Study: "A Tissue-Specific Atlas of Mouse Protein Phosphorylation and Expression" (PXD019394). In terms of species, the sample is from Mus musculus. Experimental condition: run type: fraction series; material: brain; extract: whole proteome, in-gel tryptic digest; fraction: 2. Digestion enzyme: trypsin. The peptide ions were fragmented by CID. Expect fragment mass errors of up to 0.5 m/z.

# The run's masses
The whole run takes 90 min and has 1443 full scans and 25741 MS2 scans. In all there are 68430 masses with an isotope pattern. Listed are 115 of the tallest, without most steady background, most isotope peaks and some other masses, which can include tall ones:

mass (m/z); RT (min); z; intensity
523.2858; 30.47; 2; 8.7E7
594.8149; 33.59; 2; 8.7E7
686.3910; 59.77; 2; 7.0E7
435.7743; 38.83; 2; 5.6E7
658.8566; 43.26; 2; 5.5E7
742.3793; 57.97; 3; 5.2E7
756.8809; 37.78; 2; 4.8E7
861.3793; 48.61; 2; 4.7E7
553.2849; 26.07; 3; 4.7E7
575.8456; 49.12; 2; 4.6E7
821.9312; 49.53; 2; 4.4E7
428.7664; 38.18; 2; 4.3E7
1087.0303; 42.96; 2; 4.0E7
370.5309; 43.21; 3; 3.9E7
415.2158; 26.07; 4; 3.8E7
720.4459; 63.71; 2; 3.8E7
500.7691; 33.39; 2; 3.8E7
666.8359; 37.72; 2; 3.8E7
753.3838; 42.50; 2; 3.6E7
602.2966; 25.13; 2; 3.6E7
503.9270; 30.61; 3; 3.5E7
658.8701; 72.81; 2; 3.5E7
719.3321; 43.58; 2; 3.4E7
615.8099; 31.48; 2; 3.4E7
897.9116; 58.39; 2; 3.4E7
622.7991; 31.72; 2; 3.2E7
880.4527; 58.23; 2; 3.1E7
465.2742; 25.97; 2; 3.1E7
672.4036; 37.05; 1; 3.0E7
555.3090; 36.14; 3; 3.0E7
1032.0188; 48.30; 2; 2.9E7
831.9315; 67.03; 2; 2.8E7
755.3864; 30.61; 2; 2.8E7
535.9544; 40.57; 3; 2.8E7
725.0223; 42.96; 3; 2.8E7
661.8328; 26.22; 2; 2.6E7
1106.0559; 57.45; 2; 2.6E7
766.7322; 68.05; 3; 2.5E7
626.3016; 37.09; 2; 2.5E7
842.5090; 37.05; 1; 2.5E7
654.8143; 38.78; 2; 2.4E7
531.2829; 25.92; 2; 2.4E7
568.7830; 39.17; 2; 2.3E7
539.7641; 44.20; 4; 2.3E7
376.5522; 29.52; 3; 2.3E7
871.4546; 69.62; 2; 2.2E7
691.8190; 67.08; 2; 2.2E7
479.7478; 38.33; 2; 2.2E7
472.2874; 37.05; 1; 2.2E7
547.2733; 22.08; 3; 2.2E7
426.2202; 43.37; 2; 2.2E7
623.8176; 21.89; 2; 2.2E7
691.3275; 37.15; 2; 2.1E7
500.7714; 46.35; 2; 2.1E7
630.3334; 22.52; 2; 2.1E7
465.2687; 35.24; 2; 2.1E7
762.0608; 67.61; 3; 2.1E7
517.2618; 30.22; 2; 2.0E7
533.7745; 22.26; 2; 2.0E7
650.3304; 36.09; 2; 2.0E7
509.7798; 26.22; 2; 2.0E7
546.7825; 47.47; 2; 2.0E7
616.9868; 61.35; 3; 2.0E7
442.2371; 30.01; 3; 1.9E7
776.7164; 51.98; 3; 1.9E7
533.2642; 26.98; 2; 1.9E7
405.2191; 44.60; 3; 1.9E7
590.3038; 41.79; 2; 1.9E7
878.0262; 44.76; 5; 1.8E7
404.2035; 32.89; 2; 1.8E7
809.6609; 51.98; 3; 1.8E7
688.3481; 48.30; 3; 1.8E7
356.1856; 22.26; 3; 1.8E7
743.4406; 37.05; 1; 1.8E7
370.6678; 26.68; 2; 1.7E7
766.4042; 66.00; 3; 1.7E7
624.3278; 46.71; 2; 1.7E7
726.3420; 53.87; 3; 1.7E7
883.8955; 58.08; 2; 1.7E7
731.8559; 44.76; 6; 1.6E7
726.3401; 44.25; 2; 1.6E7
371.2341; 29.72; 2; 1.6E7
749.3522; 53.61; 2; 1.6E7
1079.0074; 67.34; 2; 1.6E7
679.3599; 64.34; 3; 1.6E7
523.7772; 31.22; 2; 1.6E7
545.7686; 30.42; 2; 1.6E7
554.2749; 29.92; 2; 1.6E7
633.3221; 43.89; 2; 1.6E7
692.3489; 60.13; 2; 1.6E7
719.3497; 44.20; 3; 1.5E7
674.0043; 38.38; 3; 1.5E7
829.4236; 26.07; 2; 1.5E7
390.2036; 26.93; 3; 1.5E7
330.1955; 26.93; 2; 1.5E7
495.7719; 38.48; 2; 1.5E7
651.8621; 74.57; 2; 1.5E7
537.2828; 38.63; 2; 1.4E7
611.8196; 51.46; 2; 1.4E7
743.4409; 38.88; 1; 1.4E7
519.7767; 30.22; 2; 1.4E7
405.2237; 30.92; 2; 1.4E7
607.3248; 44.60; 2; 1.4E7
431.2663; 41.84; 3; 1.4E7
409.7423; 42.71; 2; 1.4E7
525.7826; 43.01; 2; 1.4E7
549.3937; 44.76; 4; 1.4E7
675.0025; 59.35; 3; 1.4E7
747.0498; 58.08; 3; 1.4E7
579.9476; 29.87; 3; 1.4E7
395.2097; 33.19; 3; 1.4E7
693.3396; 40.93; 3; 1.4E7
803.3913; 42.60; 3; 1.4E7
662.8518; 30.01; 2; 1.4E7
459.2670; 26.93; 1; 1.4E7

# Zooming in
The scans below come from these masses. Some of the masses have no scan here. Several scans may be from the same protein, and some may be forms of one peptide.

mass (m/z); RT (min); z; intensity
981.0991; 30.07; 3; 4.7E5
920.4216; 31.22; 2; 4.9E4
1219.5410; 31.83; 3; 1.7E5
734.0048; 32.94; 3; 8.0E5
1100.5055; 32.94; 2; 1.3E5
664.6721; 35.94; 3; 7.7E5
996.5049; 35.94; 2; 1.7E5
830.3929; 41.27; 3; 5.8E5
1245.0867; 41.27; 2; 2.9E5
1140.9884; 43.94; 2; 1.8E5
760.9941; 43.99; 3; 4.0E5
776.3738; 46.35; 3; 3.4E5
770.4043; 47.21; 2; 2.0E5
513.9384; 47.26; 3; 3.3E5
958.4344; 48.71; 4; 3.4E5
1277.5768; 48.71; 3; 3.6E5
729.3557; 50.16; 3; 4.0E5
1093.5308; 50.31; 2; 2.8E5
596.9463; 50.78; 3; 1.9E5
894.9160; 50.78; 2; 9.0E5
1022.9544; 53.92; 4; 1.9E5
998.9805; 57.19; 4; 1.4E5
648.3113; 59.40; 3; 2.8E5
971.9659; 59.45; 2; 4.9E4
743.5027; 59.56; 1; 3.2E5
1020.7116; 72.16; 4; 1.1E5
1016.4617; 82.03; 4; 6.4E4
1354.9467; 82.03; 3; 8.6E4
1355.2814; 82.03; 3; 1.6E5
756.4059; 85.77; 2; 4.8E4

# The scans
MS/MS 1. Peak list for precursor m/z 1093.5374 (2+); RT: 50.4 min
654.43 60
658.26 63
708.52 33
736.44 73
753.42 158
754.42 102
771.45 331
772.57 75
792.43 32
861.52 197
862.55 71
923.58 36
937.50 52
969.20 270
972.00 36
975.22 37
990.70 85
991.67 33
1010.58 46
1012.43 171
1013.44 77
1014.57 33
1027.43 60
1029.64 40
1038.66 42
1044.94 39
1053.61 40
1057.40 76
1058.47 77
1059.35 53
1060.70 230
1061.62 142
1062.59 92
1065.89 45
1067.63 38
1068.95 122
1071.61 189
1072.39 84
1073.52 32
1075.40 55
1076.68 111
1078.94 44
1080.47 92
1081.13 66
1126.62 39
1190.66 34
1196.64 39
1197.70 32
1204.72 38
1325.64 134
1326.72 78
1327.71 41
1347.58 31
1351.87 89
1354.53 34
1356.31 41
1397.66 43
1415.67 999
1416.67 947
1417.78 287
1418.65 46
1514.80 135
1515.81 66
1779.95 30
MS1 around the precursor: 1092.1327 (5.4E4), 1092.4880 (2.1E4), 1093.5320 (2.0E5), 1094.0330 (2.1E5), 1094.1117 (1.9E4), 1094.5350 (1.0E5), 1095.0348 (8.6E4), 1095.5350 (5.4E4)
Rank 1: LAETQEVPQEAEPVEELM(ox)K
Chance of being right: 90%
Also possible: none found
Source protein: A-kinase anchor protein 12 (Akap12, Q9WTQ5)
Peak labels:
mz,ion
861.52,y7
990.70,y8
1061.62,y9
1190.66,y10
1415.67,y12
708.52,y12++
1514.80,y13
771.45,b7
1196.64,b11
1325.64,b12
1779.95,b16
1397.66,y12-H2O
654.43,b6-H2O
753.42,b7-H2O
772.57,b7 isotope
862.55,y7 isotope
991.67,y8 isotope
1062.59,y9 isotope
1197.70,b11 isotope
1326.72,b12 isotope
1416.67,y12 isotope
1515.81,y13 isotope

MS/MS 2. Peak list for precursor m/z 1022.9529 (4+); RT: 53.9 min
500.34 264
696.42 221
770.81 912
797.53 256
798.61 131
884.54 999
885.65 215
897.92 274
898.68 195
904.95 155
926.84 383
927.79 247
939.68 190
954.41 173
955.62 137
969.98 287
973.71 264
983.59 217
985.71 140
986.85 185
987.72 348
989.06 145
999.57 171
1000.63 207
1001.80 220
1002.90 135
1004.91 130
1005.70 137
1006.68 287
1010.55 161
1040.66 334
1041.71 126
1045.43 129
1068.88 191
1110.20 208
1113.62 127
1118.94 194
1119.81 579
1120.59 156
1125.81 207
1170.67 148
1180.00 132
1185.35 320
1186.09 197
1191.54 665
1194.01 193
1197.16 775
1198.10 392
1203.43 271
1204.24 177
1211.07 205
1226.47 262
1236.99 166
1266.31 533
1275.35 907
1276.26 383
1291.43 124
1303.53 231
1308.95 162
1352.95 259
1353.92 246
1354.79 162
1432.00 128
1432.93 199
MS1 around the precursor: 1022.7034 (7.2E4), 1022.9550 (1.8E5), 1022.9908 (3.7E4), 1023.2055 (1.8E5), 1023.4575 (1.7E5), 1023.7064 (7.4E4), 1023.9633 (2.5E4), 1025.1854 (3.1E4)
Rank 1: EADALPASTQEQDQAHGSSSPEPAGSPSEGEGVSTWESFK as its M+1 isotope
Chance of being right: 70%
Also possible: EADALPASTQEQDQ(deam)AHGSSSPEPAGSPSEGEGVSTWESFK 5%; EADALPASTQEQ(deam)DQAHGSSSPEPAGSPSEGEGVSTWESFK 5%
Source protein: A-kinase anchor protein 12 (Akap12, Q9WTQ5), if the peptide is right
Peak labels, assuming the first:
mz,ion
696.42,y5
797.53,y6
884.54,y7
983.59,y8
1040.66,y9
1197.16,y35+++
500.34,b5
1113.62,b11
1203.43,b24++
1275.35,b26++
1432.00,b29++
1110.20,b22-H2O++
1266.31,b26-H2O++
798.61,y6 isotope
885.65,y7 isotope
1041.71,y9 isotope

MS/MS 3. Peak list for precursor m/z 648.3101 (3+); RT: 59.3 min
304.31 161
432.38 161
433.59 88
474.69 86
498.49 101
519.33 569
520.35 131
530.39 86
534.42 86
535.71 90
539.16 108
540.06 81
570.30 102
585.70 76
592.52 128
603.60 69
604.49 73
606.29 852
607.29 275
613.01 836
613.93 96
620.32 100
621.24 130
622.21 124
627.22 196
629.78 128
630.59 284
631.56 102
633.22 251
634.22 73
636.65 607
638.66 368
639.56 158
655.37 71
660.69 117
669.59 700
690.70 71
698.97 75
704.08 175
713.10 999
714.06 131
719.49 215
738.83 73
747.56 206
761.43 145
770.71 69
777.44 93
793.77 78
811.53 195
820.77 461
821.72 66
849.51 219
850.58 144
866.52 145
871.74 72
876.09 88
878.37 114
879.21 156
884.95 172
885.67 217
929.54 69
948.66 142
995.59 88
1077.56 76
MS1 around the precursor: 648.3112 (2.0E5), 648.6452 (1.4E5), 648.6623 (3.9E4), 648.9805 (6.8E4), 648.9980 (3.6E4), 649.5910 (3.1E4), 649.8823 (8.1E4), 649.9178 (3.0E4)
Rank 1: HPEGIVSEVEM(ox)LSSQER
Chance of being right: 99%
Also possible: none found
Source protein: A-kinase anchor protein 12 (Akap12, Q9WTQ5)
Peak labels:
mz,ion
304.31,y2
432.38,y3
519.33,y4
606.29,y5
719.49,y6
866.52,y7
995.59,y8
498.49,y8++
534.42,b5
849.51,b8
948.66,b9
613.01,b11++
669.59,b12++
713.10,b13++
820.77,b15++
884.95,b16++
530.39,b10-H2O++
704.08,b13-H2O++
747.56,b14-H2O++
811.53,b15-H2O++
876.09,b16-H2O++
520.35,y4 isotope
607.29,y5 isotope
850.58,b8 isotope

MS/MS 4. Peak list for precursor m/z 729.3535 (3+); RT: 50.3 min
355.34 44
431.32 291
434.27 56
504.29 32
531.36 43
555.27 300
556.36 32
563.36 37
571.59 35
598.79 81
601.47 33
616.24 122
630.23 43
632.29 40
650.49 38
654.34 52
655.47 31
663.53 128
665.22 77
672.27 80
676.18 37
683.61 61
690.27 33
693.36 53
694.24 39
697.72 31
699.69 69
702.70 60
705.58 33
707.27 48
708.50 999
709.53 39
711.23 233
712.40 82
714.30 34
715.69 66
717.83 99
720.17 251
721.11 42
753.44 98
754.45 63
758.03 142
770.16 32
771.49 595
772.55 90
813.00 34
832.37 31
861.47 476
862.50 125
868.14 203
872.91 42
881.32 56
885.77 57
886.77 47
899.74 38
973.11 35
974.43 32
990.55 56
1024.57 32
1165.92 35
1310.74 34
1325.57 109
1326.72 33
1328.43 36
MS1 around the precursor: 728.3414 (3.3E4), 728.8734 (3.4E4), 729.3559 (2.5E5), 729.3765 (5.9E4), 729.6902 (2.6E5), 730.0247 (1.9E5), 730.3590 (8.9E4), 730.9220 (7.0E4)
The same neutral mass as scan 1, at another charge and at about the same time. Shared peaks include scan 1's b7, b12, y7, y8 and y12++.
Rank 1: LAETQEVPQEAEPVEELM(ox)K
Chance of being right: 90%
Also possible: none found
Source protein: A-kinase anchor protein 12 (Akap12, Q9WTQ5)
Peak labels:
mz,ion
665.22,y5
861.47,y7
431.32,y7++
990.55,y8
531.36,y9++
708.50,y12++
758.03,y13++
672.27,b6
771.49,b7
563.36,b10++
598.79,b11++
1325.57,b12
663.53,b12++
753.44,b7-H2O
772.55,b7 isotope
862.50,y7 isotope
1326.72,b12 isotope

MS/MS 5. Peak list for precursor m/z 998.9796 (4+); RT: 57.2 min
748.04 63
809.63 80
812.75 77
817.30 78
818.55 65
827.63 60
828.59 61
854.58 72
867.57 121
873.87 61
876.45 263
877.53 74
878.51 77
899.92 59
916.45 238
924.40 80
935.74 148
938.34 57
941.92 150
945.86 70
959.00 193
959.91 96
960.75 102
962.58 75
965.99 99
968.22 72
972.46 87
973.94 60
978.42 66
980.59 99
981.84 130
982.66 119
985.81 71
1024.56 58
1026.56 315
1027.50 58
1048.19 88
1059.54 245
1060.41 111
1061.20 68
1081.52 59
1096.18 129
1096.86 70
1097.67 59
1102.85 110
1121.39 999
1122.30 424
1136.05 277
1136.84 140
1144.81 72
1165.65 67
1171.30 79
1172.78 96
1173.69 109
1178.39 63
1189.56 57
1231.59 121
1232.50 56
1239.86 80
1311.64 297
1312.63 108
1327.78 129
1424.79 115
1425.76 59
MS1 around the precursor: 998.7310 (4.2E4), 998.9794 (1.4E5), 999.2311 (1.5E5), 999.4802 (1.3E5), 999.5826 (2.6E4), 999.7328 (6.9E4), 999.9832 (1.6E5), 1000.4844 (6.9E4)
Rank 1: DPSC(cam)QTQVSDAPASAHVPPGLPDAEHPEVSAQVLVEEK as its M+1 isotope
Chance of being right: 65%
Also possible: DPSC(cam)QTQVSDAPASAHVPPGLPDAEHPEVSAQ(deam)VLVEEK 20%
Deamidation and a 13C precursor both add about 1 Da.
Source protein: Zinc finger ZZ-type and EF-hand domain-containing protein 1 (Zzef1, Q5SSH7), if the peptide is right
Peak labels, assuming the first:
mz,ion
1327.78,y12
1121.39,y21++
1059.54,y31+++
817.30,b7
916.45,b8
1189.56,b11
876.45,b17++
1026.56,y30+++ or b30+++

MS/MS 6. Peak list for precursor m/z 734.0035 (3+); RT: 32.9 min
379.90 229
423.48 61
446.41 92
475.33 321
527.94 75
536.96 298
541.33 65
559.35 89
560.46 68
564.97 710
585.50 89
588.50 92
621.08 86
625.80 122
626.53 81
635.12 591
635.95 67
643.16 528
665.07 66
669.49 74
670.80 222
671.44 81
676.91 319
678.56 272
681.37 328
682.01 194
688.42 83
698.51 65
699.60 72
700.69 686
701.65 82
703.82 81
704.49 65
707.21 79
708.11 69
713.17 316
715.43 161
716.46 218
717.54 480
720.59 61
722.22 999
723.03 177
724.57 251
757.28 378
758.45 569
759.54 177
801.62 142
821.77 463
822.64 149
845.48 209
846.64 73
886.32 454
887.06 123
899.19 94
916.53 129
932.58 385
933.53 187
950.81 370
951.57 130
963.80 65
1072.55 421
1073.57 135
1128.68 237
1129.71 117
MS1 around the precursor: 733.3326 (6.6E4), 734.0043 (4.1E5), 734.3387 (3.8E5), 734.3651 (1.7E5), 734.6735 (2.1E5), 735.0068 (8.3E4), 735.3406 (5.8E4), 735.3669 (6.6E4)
Rank 1: GDQEEELDRPVSSPGEAEQK
Chance of being right: 99%
Also possible: none found
Source protein: Zinc finger ZZ-type and EF-hand domain-containing protein 1 (Zzef1, Q5SSH7)
Peak labels:
mz,ion
475.33,y4
758.45,y7
379.90,y7++
845.48,y8
932.58,y9
1128.68,y11
564.97,y11++
643.16,y12++
700.69,y13++
757.28,y14++
821.77,y15++
886.32,y16++
950.81,y17++
676.91,y18+++
715.43,y19+++
559.35,b5
688.42,b6
916.53,b8
1072.55,b9
536.96,b9++
585.50,b10++
635.12,b11++
678.56,b12++
722.22,b13++
899.19,b17++
963.80,b18++
541.33,b5-H2O
669.49,b12-H2O++
759.54,y7 isotope
846.64,y8 isotope
933.53,y9 isotope
1073.57,b9 isotope
1129.71,y11 isotope

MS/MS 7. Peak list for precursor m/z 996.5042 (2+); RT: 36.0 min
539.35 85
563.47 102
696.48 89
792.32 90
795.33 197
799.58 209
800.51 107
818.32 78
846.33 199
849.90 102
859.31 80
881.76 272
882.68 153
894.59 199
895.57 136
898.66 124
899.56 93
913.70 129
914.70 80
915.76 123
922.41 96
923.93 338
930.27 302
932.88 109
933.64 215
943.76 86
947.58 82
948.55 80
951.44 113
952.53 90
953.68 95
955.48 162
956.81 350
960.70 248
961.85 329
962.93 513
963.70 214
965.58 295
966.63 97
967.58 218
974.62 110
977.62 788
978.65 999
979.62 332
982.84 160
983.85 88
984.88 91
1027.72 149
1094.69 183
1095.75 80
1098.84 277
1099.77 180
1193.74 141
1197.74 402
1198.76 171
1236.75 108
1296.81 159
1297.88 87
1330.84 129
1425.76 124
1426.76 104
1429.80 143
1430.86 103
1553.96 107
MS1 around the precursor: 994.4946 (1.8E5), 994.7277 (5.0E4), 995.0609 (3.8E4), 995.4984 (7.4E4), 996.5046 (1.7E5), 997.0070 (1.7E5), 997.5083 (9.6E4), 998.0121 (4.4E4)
Rank 1: TEAHQEVVAEVHVSTVEK
Chance of being right: 99%
Also possible: none found
Source protein: A-kinase anchor protein 12 (Akap12, Q9WTQ5)
Peak labels:
mz,ion
563.47,y5
799.58,y7
898.66,y8
1027.72,y9
1098.84,y10
1197.74,y11
1296.81,y12
1425.76,y13
1553.96,y14
846.33,y15++
881.76,y16++
696.48,b6
894.59,b8
965.58,b9
1094.69,b10
1193.74,b11
1330.84,b12
1429.80,b13
923.93,b17++
947.58,b9-H2O
539.35,a5
800.51,y7 isotope
895.57,b8 isotope
966.63,b9 isotope
1095.75,b10 isotope
1099.77,y10 isotope
1198.76,y11 isotope
1297.88,y12 isotope
1426.76,y13 isotope
1430.86,b13 isotope

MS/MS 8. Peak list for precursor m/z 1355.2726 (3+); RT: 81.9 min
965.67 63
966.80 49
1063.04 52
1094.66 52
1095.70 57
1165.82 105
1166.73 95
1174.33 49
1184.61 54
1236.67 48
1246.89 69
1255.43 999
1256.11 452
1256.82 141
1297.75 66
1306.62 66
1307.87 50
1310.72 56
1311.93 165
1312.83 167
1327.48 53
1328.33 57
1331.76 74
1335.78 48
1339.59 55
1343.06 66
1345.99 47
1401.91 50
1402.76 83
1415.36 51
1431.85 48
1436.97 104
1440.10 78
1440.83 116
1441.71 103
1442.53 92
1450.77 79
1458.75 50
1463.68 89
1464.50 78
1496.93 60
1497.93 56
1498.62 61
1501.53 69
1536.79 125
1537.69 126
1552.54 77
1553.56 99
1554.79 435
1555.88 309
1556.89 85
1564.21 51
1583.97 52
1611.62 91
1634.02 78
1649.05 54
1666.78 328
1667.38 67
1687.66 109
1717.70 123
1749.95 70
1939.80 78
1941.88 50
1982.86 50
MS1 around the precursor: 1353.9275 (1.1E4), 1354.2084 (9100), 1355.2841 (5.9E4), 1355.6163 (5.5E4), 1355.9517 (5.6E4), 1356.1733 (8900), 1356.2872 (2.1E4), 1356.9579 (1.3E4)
Rank 1: DEQEETPEIIEQIPASESN(deam)VEEMAQAAESQANDVGFK
Chance of being right: 35%
Also possible: DEQEETPEIIEQIPASESNVEEMAQ(deam)AAESQANDVGFK 30%; DEQEETPEIIEQIPASESNVEEMAQAAESQAN(deam)DVGFK 5%
The peaks do not settle the modification site.
Source protein: A-kinase anchor protein 12 (Akap12, Q9WTQ5), if the peptide is right
Peak labels, assuming the first:
mz,ion
965.67,y9
1094.66,y10
1165.82,y11
1236.67,y12
1255.43,y24++
1311.93,y25++
1440.83,y27++
1553.56,y29++
1666.78,y31++
1717.70,y32++
1184.61,b10
1554.79,b13
1536.79,b13-H2O
966.80,y9 isotope
1166.73,y11 isotope
1537.69,b13-H2O isotope
1555.88,b13 isotope

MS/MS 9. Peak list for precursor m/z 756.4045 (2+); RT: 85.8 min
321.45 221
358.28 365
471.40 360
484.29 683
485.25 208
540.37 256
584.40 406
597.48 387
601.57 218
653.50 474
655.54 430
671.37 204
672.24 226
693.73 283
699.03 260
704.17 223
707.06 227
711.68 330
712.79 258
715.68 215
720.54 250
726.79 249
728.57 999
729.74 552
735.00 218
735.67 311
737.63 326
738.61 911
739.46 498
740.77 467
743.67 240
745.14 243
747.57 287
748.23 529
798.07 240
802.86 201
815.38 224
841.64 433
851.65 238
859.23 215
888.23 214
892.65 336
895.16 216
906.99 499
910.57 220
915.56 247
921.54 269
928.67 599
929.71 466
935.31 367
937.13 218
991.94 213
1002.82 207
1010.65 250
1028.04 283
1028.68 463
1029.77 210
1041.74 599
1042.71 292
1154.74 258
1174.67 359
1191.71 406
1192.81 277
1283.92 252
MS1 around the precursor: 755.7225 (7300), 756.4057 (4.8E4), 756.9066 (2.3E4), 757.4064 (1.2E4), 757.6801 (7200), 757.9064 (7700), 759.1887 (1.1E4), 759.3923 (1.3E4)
Rank 1: DLEILSIMLYSSK
Chance of being right: 99%
Also possible: none found
Source protein: Zinc finger ZZ-type and EF-hand domain-containing protein 1 (Zzef1, Q5SSH7)
Peak labels:
mz,ion
321.45,y3
484.29,y4
597.48,y5
728.57,y6
841.64,y7
928.67,y8
1041.74,y9
1154.74,y10
1283.92,y11
699.03,y12++
358.28,b3
471.40,b4
584.40,b5
671.37,b6
915.56,b8
1028.68,b9
1191.71,b10
910.57,y8-H2O
653.50,b6-H2O
1010.65,b9-H2O
747.57,precursor-H2O++
485.25,y4 isotope
729.74,y6 isotope
1029.77,b9 isotope
1042.71,y9 isotope
1192.81,b10 isotope

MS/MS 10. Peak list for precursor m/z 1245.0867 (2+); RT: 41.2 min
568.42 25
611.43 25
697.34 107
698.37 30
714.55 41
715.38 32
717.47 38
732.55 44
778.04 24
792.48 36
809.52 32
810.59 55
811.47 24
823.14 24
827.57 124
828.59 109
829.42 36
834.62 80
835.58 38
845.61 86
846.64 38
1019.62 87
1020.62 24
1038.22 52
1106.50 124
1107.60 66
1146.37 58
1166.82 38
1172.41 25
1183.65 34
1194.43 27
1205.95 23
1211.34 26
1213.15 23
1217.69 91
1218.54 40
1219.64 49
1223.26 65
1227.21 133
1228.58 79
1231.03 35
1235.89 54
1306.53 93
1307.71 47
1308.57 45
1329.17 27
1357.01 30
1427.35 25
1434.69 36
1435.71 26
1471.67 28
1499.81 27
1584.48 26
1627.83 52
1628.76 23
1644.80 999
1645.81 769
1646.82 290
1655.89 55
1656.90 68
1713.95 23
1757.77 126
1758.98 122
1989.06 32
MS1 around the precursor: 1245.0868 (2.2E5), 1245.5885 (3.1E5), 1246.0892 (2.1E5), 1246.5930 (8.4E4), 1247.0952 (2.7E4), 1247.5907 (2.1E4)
Rank 1: QAQSSTEIPLQAESGQGTEEEAAK
Chance of being right: 90%
Also possible: none found
Source protein: A-kinase anchor protein 12 (Akap12, Q9WTQ5)
Peak labels:
mz,ion
834.62,y8
1019.62,y10
1106.50,y11
1306.53,y13
1434.69,y14
1644.80,y16
823.14,y16++
1757.77,y17
1038.22,y20++
732.55,b7
845.61,b8
1183.65,b11
1655.89,b16
1217.69,y12-H2O
714.55,b7-H2O
827.57,b8-H2O
1166.82,b11-NH3
1499.81,a15
835.58,y8 isotope
846.64,b8 isotope
1020.62,y10 isotope
1107.60,y11 isotope
1307.71,y13 isotope
1435.71,y14 isotope
1645.81,y16 isotope
1656.90,b16 isotope

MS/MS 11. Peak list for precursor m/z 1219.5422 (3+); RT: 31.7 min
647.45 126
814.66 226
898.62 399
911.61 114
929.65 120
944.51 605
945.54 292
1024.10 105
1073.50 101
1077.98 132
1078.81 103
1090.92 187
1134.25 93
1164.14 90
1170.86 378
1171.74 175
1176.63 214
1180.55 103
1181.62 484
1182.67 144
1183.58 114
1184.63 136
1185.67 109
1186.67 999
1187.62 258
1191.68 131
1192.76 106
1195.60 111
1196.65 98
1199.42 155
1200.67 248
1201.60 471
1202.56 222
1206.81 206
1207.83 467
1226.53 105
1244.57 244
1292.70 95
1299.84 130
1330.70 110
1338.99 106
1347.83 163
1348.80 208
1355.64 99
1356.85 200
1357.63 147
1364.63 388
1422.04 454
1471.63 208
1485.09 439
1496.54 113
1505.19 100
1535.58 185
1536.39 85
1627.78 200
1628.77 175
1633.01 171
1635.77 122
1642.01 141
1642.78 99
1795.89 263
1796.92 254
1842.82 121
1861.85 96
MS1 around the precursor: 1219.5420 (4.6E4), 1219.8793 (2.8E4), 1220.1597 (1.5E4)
Rank 1: EQEAEKVDEEEGEKTEPAPAEEQ(deam)EPAEGTDQAR
Chance of being right: 30%
Also possible: none found
Source protein: A-kinase anchor protein 12 (Akap12, Q9WTQ5), if the peptide is right
Peak labels:
mz,ion
647.45,y6
944.51,y9
1073.50,y10
1628.77,y15
1077.98,y20++
1364.63,y25++
1422.04,y26++
1471.63,y27++
1635.77,y30++
1176.63,y32+++
929.65,b8
1292.70,b23++
1184.63,y11-H2O
1170.86,y22++ or y32-H2O+++
1355.64,b12-H2O or y25-H2O++
945.54,y9 isotope
1185.67,y11-H2O isotope

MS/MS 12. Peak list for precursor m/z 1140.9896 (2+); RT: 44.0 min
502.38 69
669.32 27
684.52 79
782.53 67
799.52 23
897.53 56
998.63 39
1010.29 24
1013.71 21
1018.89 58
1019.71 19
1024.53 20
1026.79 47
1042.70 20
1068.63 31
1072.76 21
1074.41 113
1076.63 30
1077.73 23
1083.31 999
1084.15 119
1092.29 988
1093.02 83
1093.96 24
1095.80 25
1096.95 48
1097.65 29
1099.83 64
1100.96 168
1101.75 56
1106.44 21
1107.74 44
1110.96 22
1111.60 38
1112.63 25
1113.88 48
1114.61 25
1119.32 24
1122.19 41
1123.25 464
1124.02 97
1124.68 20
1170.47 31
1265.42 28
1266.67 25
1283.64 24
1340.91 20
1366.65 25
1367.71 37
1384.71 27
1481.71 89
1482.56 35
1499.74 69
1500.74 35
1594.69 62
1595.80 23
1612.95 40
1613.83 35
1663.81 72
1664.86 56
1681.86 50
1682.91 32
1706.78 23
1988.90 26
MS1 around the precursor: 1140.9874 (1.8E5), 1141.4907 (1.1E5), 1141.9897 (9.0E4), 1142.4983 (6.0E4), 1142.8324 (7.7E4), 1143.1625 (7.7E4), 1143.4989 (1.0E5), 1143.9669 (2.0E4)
Rank 1: EVC(cam)VSGGDHTQLTDLS(ph)PEEK
Chance of being right: 98%
Also possible: none found
Source protein: A-kinase anchor protein 12 (Akap12, Q9WTQ5)
Peak labels:
mz,ion
502.38,y4
669.32,y5
782.53,y6
897.53,y7
998.63,y8
1111.60,y9
1706.78,y15
1076.63,y19++
1042.70,b10
1170.47,b11
1283.64,b12
1384.71,b13
1499.74,b14
1612.95,b15
684.52,y6-H3PO4
799.52,y7-H3PO4
1013.71,y9-H3PO4
1024.53,b10-H2O
1366.65,b13-H2O
1367.71,b13-NH3
1481.71,b14-H2O
1594.69,b15-H2O
1681.86,b16-H3PO4
1988.90,b18-NH3
1092.29,precursor-H3PO4++
1112.63,y9 isotope
1482.56,b14-H2O isotope
1500.74,b14 isotope
1613.83,b15 isotope
1682.91,b16-H3PO4 isotope

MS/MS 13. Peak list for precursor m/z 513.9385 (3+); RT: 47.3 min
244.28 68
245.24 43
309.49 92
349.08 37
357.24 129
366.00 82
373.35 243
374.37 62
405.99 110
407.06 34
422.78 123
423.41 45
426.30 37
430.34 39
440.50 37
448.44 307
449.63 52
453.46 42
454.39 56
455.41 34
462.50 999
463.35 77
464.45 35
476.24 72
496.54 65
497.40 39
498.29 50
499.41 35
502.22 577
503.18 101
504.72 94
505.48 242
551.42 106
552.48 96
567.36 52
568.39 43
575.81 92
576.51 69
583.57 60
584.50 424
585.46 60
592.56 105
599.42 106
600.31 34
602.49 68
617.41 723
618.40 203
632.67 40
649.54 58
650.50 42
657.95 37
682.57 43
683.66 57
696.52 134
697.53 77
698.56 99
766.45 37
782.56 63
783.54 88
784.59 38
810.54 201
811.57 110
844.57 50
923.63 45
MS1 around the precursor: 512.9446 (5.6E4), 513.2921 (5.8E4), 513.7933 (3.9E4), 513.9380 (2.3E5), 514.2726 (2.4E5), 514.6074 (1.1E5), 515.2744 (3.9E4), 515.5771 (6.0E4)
Rank 1: KLDPLENLDEPTR
Chance of being right: 99%
Also possible: none found
Source protein: Zinc finger ZZ-type and EF-hand domain-containing protein 1 (Zzef1, Q5SSH7)
Peak labels:
mz,ion
373.35,y3
502.22,y4
617.41,y5
309.49,y5++
366.00,y6++
844.57,y7
422.78,y7++
592.56,y10++
454.39,b4
567.36,b5
696.52,b6
810.54,b7
405.99,b7++
923.63,b8
462.50,b8++
584.50,b10++
599.42,y5-H2O
374.37,y3 isotope
503.18,y4 isotope
618.40,y5 isotope
697.53,b6 isotope
811.57,b7 isotope

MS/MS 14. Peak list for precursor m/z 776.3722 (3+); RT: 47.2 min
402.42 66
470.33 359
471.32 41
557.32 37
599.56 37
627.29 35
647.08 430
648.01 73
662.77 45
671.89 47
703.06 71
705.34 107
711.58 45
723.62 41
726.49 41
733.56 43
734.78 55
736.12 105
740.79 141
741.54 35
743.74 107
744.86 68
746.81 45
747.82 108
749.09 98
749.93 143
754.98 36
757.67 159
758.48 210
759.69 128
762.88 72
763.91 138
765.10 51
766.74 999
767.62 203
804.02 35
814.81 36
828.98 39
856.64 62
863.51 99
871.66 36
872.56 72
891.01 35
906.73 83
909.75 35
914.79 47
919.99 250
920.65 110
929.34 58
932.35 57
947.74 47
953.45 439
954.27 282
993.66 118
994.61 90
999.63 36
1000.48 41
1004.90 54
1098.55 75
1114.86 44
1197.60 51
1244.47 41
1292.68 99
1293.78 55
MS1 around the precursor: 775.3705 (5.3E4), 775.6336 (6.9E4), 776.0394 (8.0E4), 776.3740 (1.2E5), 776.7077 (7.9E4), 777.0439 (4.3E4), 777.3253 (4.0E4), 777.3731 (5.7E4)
Rank 1: GQGGAEVEGDVVVEGSGESLPPEK as its M+1 isotope
Chance of being right: 45%
Also possible: none found
Source protein: A-kinase anchor protein 12 (Akap12, Q9WTQ5), if the peptide is right
Peak labels:
mz,ion
470.33,y4
1000.48,y10
999.63,b11
1098.55,b12
1197.60,b13
736.12,b16++
828.98,b18++
863.51,b19-H2O++
919.99,b20-H2O++
705.34,y14-NH3++ or y14-H2O++
471.32,y4 isotope

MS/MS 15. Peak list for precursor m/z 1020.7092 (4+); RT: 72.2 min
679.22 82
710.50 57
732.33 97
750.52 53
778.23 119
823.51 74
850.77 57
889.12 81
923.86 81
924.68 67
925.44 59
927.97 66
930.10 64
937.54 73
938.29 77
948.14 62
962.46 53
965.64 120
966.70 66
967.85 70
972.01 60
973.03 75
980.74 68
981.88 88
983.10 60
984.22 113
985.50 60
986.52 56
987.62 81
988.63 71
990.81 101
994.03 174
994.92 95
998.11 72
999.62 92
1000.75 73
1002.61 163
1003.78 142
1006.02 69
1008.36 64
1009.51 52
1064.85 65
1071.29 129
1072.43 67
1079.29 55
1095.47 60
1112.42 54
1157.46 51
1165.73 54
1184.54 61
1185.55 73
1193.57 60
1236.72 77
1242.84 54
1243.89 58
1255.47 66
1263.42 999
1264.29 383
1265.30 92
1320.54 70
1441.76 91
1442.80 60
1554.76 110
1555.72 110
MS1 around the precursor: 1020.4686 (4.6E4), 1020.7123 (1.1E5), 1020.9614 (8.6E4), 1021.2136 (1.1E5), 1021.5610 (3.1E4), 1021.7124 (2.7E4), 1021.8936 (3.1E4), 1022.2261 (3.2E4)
Rank 1: DEQEETPEIIEQIPASESNVEEM(ox)AQAAESQANDVGFK as its M+1 isotope
Chance of being right: 40%
Also possible: DEQEETPEIIEQIPASESN(deam)VEEM(ox)AQAAESQANDVGFK 30%; DEQEETPEIIEQIPASESNVEEM(ox)AQ(deam)AAESQANDVGFK 5%
Deamidation and a 13C precursor both add about 1 Da.
Source protein: A-kinase anchor protein 12 (Akap12, Q9WTQ5), if the peptide is right
Peak labels, assuming the first:
mz,ion
679.22,y6
750.52,y7
965.64,y9
1165.73,y11
1236.72,y12
1263.42,y24++
732.33,b6
1441.76,b12
1554.76,b13
966.70,y9 isotope
1442.80,b12 isotope
1555.72,b13 isotope

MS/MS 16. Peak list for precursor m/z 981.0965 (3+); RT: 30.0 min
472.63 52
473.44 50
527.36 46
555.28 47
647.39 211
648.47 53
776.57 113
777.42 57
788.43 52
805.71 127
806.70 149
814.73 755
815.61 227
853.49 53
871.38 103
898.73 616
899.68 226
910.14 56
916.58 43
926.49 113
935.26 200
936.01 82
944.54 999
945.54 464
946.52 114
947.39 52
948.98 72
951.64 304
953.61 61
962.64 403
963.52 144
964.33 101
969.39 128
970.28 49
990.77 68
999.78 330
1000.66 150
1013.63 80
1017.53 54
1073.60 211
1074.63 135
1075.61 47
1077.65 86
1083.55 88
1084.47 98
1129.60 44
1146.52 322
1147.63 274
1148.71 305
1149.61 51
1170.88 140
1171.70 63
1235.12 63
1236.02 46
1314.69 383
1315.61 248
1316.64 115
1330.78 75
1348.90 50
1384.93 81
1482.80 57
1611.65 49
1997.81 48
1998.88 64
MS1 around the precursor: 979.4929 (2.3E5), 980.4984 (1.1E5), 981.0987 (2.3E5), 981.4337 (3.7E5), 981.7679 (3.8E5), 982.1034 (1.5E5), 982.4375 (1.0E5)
Rank 1: VDEEEGEKTEPAPAEEQEPAEGTDQAR
Chance of being right: 99%
Also possible: none found
Source protein: A-kinase anchor protein 12 (Akap12, Q9WTQ5)
Peak labels:
mz,ion
647.39,y6
776.57,y7
944.54,y9
1073.60,y10
1330.78,y12
814.73,y15++
898.73,y17++
1013.63,y19++
1077.65,y20++
1170.88,y22++
1235.12,y23++
910.14,y25+++
788.43,b7
916.58,b8
1017.53,b9
1146.52,b10
1314.69,b12
1482.80,b14
1611.65,b15
806.70,b15++
935.26,b17++
1997.81,b18
999.78,b18++
1083.55,b20++
1348.90,b25++
1129.60,b10-NH3
648.47,y6 isotope
777.42,y7 isotope
945.54,y9 isotope
1074.63,y10 isotope
1147.63,b10 isotope
1315.61,b12 isotope
1998.88,b18 isotope

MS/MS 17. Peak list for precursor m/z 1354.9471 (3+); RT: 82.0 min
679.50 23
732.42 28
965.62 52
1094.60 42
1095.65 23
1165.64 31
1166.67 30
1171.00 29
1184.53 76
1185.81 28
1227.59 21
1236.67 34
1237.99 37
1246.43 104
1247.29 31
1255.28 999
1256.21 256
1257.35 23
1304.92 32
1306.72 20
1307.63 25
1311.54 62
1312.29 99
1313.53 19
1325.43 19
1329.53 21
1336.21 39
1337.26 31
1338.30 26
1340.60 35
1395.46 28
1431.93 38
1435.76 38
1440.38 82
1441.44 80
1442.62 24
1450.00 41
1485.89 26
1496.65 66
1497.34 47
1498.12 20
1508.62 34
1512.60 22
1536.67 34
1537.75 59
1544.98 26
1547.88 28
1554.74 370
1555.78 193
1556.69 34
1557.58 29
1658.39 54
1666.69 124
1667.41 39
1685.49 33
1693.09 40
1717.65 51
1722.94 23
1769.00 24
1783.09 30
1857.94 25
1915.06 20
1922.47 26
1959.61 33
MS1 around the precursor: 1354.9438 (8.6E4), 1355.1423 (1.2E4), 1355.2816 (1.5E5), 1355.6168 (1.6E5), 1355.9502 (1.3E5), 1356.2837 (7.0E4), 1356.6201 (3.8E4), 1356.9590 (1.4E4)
Rank 1: DEQEETPEIIEQIPASESNVEEMAQAAESQANDVGFK
Chance of being right: 90%
Also possible: none found
Source protein: A-kinase anchor protein 12 (Akap12, Q9WTQ5)
Peak labels:
mz,ion
679.50,y6
965.62,y9
1094.60,y10
1165.64,y11
1236.67,y12
1435.76,y14
1171.00,y22++
1255.28,y24++
1440.38,y27++
1496.65,y28++
1666.69,y31++
1184.53,b10
1554.74,b13
1722.94,b15
1536.67,b13-H2O
1537.75,b13-NH3
1246.43,y24-H2O++ or y24-NH3++
1095.65,y10 isotope
1555.78,b13 isotope

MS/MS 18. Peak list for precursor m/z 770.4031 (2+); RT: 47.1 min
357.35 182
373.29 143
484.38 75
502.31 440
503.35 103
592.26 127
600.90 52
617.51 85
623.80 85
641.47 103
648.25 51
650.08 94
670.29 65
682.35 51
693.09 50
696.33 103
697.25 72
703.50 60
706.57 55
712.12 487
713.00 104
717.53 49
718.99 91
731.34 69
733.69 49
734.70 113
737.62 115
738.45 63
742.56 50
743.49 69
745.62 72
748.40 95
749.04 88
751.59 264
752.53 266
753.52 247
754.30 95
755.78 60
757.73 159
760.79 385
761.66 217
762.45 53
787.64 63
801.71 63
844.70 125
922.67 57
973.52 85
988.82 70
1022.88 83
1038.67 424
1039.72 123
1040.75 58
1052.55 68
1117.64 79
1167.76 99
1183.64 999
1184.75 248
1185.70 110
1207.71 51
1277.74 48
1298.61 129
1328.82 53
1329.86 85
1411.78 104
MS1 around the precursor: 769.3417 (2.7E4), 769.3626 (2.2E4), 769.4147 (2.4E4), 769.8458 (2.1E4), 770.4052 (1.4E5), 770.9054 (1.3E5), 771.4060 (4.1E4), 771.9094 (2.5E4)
The same neutral mass as scan 13, at another charge and at about the same time. The peaks in common include scan 13's b6, y3, y4, y5, y7 and y10++.
Rank 1: KLDPLENLDEPTR
Chance of being right: 99%
Also possible: none found
Source protein: Zinc finger ZZ-type and EF-hand domain-containing protein 1 (Zzef1, Q5SSH7)
Peak labels:
mz,ion
373.29,y3
502.31,y4
617.51,y5
844.70,y7
973.52,y8
1183.64,y10
592.26,y10++
1298.61,y11
650.08,y11++
1411.78,y12
706.57,y12++
357.35,b3
696.33,b6
1038.67,b9
1167.76,b10
484.38,y4-H2O
503.35,y4 isotope
1039.72,b9 isotope
1184.75,y10 isotope

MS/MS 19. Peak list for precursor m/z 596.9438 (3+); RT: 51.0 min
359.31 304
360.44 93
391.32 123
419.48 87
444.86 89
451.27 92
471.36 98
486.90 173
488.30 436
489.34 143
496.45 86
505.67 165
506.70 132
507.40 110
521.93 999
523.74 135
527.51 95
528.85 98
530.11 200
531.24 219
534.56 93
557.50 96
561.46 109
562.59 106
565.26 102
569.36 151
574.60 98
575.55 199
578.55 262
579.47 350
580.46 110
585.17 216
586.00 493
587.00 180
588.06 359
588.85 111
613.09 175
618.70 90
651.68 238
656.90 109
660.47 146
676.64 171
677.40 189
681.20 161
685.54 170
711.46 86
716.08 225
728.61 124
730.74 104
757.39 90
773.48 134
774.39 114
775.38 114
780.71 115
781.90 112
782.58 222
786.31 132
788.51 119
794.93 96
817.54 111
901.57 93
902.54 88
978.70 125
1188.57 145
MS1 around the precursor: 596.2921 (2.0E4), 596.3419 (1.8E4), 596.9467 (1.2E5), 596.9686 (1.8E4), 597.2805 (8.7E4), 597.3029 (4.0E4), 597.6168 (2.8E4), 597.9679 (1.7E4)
Rank 1: AEDSGAEQLASEIEPSR
Chance of being right: 99%
Also possible: none found
Source protein: A-kinase anchor protein 12 (Akap12, Q9WTQ5)
Peak labels:
mz,ion
359.31,y3
488.30,y4
817.54,y7
444.86,y8++
565.26,y10++
794.93,y15++
531.24,b6
451.27,b9++
486.90,b10++
1188.57,b12
716.08,b14++
586.00,b12-H2O++
360.44,y3 isotope
489.34,y4 isotope

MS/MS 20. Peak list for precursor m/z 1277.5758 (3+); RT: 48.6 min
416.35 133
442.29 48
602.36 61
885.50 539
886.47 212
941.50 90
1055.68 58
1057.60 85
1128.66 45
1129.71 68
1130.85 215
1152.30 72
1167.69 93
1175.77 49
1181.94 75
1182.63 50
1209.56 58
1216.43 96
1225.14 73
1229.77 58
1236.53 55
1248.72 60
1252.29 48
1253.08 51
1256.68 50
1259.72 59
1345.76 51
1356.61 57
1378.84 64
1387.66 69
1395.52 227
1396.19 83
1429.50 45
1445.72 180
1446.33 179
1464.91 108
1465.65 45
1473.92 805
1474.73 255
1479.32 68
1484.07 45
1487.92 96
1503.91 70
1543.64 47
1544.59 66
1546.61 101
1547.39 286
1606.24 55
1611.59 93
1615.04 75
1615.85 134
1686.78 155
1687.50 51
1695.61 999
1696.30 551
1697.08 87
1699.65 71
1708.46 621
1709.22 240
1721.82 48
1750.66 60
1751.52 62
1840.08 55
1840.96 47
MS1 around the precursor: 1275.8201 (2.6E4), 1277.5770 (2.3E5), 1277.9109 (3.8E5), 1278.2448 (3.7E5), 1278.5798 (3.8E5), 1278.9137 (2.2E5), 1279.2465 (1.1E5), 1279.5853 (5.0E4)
Rank 1: SPEQPAESDTPSELELSGHGPAAEASGAAGDPADADPATK
Chance of being right: 90%
Also possible: none found
Source protein: A-kinase anchor protein 12 (Akap12, Q9WTQ5)
Peak labels:
mz,ion
416.35,y4
602.36,y6
885.50,y9
1057.60,y11
1128.66,y12
1256.68,y14
1543.64,y17
1840.08,y21
1395.52,y30++
1445.72,y31++
1546.61,y33++
1611.59,y34++
1695.61,y36++
1130.85,y36+++
1216.43,y38+++
1248.72,y39+++
442.29,b4
941.50,b9
1387.66,b29++
1473.92,b31++
1708.46,b36++
1229.77,y27-H2O++
1378.84,b29-H2O++
1464.91,b31-H2O++
1606.24,b34-H2O++
886.47,y9 isotope
1840.96,y21 isotope

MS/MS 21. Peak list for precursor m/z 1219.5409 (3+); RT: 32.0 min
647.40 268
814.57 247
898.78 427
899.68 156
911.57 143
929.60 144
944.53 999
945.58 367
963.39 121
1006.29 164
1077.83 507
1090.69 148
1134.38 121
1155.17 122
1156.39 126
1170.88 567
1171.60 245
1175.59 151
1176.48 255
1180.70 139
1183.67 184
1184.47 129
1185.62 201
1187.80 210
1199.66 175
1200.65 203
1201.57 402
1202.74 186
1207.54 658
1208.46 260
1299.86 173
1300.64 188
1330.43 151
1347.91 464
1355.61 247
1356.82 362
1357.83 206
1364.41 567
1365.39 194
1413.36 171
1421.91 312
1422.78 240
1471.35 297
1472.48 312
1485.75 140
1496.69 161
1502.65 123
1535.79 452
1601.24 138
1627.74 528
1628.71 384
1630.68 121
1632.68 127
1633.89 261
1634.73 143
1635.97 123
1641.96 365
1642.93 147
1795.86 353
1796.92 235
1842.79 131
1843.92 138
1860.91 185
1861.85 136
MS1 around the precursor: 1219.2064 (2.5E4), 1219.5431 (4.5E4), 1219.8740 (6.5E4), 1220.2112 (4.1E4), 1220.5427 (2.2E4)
Rank 1: EQEAEKVDEEEGEKTEPAPAEEQEPAEGTDQAR as its M+1 isotope
Chance of being right: 65%
Also possible: EQEAEKVDEEEGEKTEPAPAEEQ(deam)EPAEGTDQAR 10%
Deamidation and a 13C precursor both add about 1 Da.
Source protein: A-kinase anchor protein 12 (Akap12, Q9WTQ5), if the peptide is right
Peak labels, assuming the first:
mz,ion
647.40,y6
944.53,y9
1201.57,y11
1627.74,y15
1795.86,y17
898.78,y17++
963.39,y18++
1077.83,y20++
1170.88,y22++
1299.86,y24++
1364.41,y25++
1421.91,y26++
1471.35,y27++
1176.48,y32+++
929.60,b8
1502.65,b13
1630.68,b14
1860.91,b16
1356.82,b24++
1641.96,b30++
1183.67,y11-H2O
911.57,b8-H2O
1485.75,b13-NH3
814.57,y15++ or b7
945.58,y9 isotope
1202.74,y11 isotope
1628.71,y15 isotope
1796.92,y17 isotope
1861.85,b16 isotope

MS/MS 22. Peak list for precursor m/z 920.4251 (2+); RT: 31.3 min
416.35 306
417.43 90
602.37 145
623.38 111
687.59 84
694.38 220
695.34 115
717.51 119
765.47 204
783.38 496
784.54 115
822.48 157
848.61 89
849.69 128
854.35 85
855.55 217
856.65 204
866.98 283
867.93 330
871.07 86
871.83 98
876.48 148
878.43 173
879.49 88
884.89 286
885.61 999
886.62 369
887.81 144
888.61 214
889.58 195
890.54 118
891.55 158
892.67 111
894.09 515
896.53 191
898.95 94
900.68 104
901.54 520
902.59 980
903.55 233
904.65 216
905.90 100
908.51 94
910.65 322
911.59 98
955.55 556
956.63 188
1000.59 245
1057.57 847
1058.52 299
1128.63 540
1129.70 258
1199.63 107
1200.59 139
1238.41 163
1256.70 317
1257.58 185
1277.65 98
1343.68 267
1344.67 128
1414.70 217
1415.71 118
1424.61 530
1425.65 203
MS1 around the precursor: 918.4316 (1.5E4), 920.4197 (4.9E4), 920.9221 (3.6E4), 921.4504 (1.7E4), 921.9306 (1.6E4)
Relative to scan 20, this peptide measures about 1990.87 Da lighter. The peaks in common include scan 20's y4, y6, y9, y11, y12 and y14.
Rank 1: GPAAEASGAAGDPADADPATK
Chance of being right: 99%
Also possible: none found
Source protein: A-kinase anchor protein 12 (Akap12, Q9WTQ5)
Peak labels:
mz,ion
416.35,y4
602.37,y6
717.51,y7
885.61,y9
1000.59,y10
1057.57,y11
1128.63,y12
1199.63,y13
1256.70,y14
1343.68,y15
1414.70,y16
783.38,b10
955.55,b12
1424.61,b17
623.38,b8-H2O
694.38,b9-H2O
765.47,b10-H2O
822.48,b11-H2O
417.43,y4 isotope
695.34,b9-H2O isotope
784.54,b10 isotope
886.62,y9 isotope
956.63,b12 isotope
1058.52,y11 isotope
1129.70,y12 isotope
1257.58,y14 isotope
1344.67,y15 isotope
1415.71,y16 isotope
1425.65,b17 isotope

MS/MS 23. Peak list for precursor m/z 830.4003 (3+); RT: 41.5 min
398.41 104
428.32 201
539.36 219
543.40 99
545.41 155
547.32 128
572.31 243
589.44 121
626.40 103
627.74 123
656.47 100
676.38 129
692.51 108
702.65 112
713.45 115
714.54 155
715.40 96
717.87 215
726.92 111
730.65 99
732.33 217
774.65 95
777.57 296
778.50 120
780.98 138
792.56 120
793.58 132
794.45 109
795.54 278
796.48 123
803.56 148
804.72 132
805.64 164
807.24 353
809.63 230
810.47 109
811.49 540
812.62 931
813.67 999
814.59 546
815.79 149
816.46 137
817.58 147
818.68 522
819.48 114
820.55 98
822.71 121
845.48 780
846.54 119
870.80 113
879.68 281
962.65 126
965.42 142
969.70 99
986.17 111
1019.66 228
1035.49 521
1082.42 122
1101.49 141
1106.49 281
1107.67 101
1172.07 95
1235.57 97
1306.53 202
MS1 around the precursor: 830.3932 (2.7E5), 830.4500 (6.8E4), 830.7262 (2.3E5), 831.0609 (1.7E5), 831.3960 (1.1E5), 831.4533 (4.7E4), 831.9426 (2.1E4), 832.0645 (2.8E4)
Same neutral mass as scan 10, in a different charge state and at about the same time. Recurring here: that scan's b7, b8, y10, y11 and y13.
Rank 1: QAQSSTEIPLQAESGQGTEEEAAK
Chance of being right: 90%
Also possible: none found
Source protein: A-kinase anchor protein 12 (Akap12, Q9WTQ5)
Peak labels:
mz,ion
547.32,y5
676.38,y6
777.57,y7
962.65,y9
1019.66,y10
1106.49,y11
1235.57,y12
1306.53,y13
717.87,y14++
774.65,y15++
879.68,y17++
732.33,b7
845.48,b8
692.51,b13++
816.46,y8-H2O
1172.07,b23++ or y23-H2O++
778.50,y7 isotope
846.54,b8 isotope
1107.67,y11 isotope

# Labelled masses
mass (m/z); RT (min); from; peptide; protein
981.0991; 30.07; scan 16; VDEEEGEKTEPAPAEEQEPAEGTDQAR; Akap12
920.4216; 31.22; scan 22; GPAAEASGAAGDPADADPATK; Akap12
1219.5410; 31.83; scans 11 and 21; EQEAEKVDEEEGEKTEPAPAEEQEPAEGTDQAR as its M+1 isotope (uncertain); Akap12, if the peptide is right
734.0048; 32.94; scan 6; GDQEEELDRPVSSPGEAEQK; Zzef1
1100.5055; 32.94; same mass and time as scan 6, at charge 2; GDQEEELDRPVSSPGEAEQK; Zzef1
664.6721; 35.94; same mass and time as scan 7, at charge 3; TEAHQEVVAEVHVSTVEK; Akap12
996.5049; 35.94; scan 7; TEAHQEVVAEVHVSTVEK; Akap12
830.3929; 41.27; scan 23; QAQSSTEIPLQAESGQGTEEEAAK; Akap12
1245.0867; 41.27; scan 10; QAQSSTEIPLQAESGQGTEEEAAK; Akap12
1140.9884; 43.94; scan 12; EVC(cam)VSGGDHTQLTDLS(ph)PEEK; Akap12
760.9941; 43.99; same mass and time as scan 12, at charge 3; EVC(cam)VSGGDHTQLTDLS(ph)PEEK; Akap12
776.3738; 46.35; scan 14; GQGGAEVEGDVVVEGSGESLPPEK as its M+1 isotope (only a guess); Akap12, if the peptide is right
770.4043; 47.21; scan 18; KLDPLENLDEPTR; Zzef1
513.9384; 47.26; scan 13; KLDPLENLDEPTR; Zzef1
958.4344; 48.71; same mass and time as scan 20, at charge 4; SPEQPAESDTPSELELSGHGPAAEASGAAGDPADADPATK; Akap12
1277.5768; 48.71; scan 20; SPEQPAESDTPSELELSGHGPAAEASGAAGDPADADPATK; Akap12
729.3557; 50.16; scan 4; LAETQEVPQEAEPVEELM(ox)K; Akap12
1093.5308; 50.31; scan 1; LAETQEVPQEAEPVEELM(ox)K; Akap12
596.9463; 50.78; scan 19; AEDSGAEQLASEIEPSR; Akap12
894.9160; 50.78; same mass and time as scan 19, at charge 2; AEDSGAEQLASEIEPSR; Akap12
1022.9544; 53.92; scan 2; EADALPASTQEQDQAHGSSSPEPAGSPSEGEGVSTWESFK as its M+1 isotope (uncertain); Akap12, if the peptide is right
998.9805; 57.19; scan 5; DPSC(cam)QTQVSDAPASAHVPPGLPDAEHPEVSAQVLVEEK as its M+1 isotope (uncertain); Zzef1, if the peptide is right
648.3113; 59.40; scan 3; HPEGIVSEVEM(ox)LSSQER; Akap12
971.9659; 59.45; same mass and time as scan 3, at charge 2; HPEGIVSEVEM(ox)LSSQER; Akap12
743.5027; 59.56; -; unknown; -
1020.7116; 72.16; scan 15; DEQEETPEIIEQIPASESNVEEM(ox)AQAAESQANDVGFK as its M+1 isotope (only a guess); Akap12, if the peptide is right
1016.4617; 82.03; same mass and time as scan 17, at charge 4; DEQEETPEIIEQIPASESNVEEMAQAAESQANDVGFK; Akap12
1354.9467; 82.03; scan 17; DEQEETPEIIEQIPASESNVEEMAQAAESQANDVGFK; Akap12
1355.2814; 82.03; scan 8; DEQEETPEIIEQIPASESN(deam)VEEMAQAAESQANDVGFK (only a guess); Akap12, if the peptide is right
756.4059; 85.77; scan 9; DLEILSIMLYSSK; Zzef1

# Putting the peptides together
- Scans 1, 3, 4, 7, 10, 12, 16, 17, 19, 20, 22 and 23: 10 peptides of A-kinase anchor protein 12 (Akap12, Q9WTQ5). These scans cover residues 11-50, 119-155, 231-254, 322-348, 386-403, 431-449, 452-471, 476-492 and 764-780 of its 1684 residues. Scans 2, 8, 11, 14, 15 and 21 may belong here too.
- Scans 6, 9, 13 and 18: 3 peptides of Zinc finger ZZ-type and EF-hand domain-containing protein 1 (Zzef1, Q5SSH7). These scans cover residues 2365-2377 and 2395-2427 of its 2924 residues. Scan 5 may belong here too.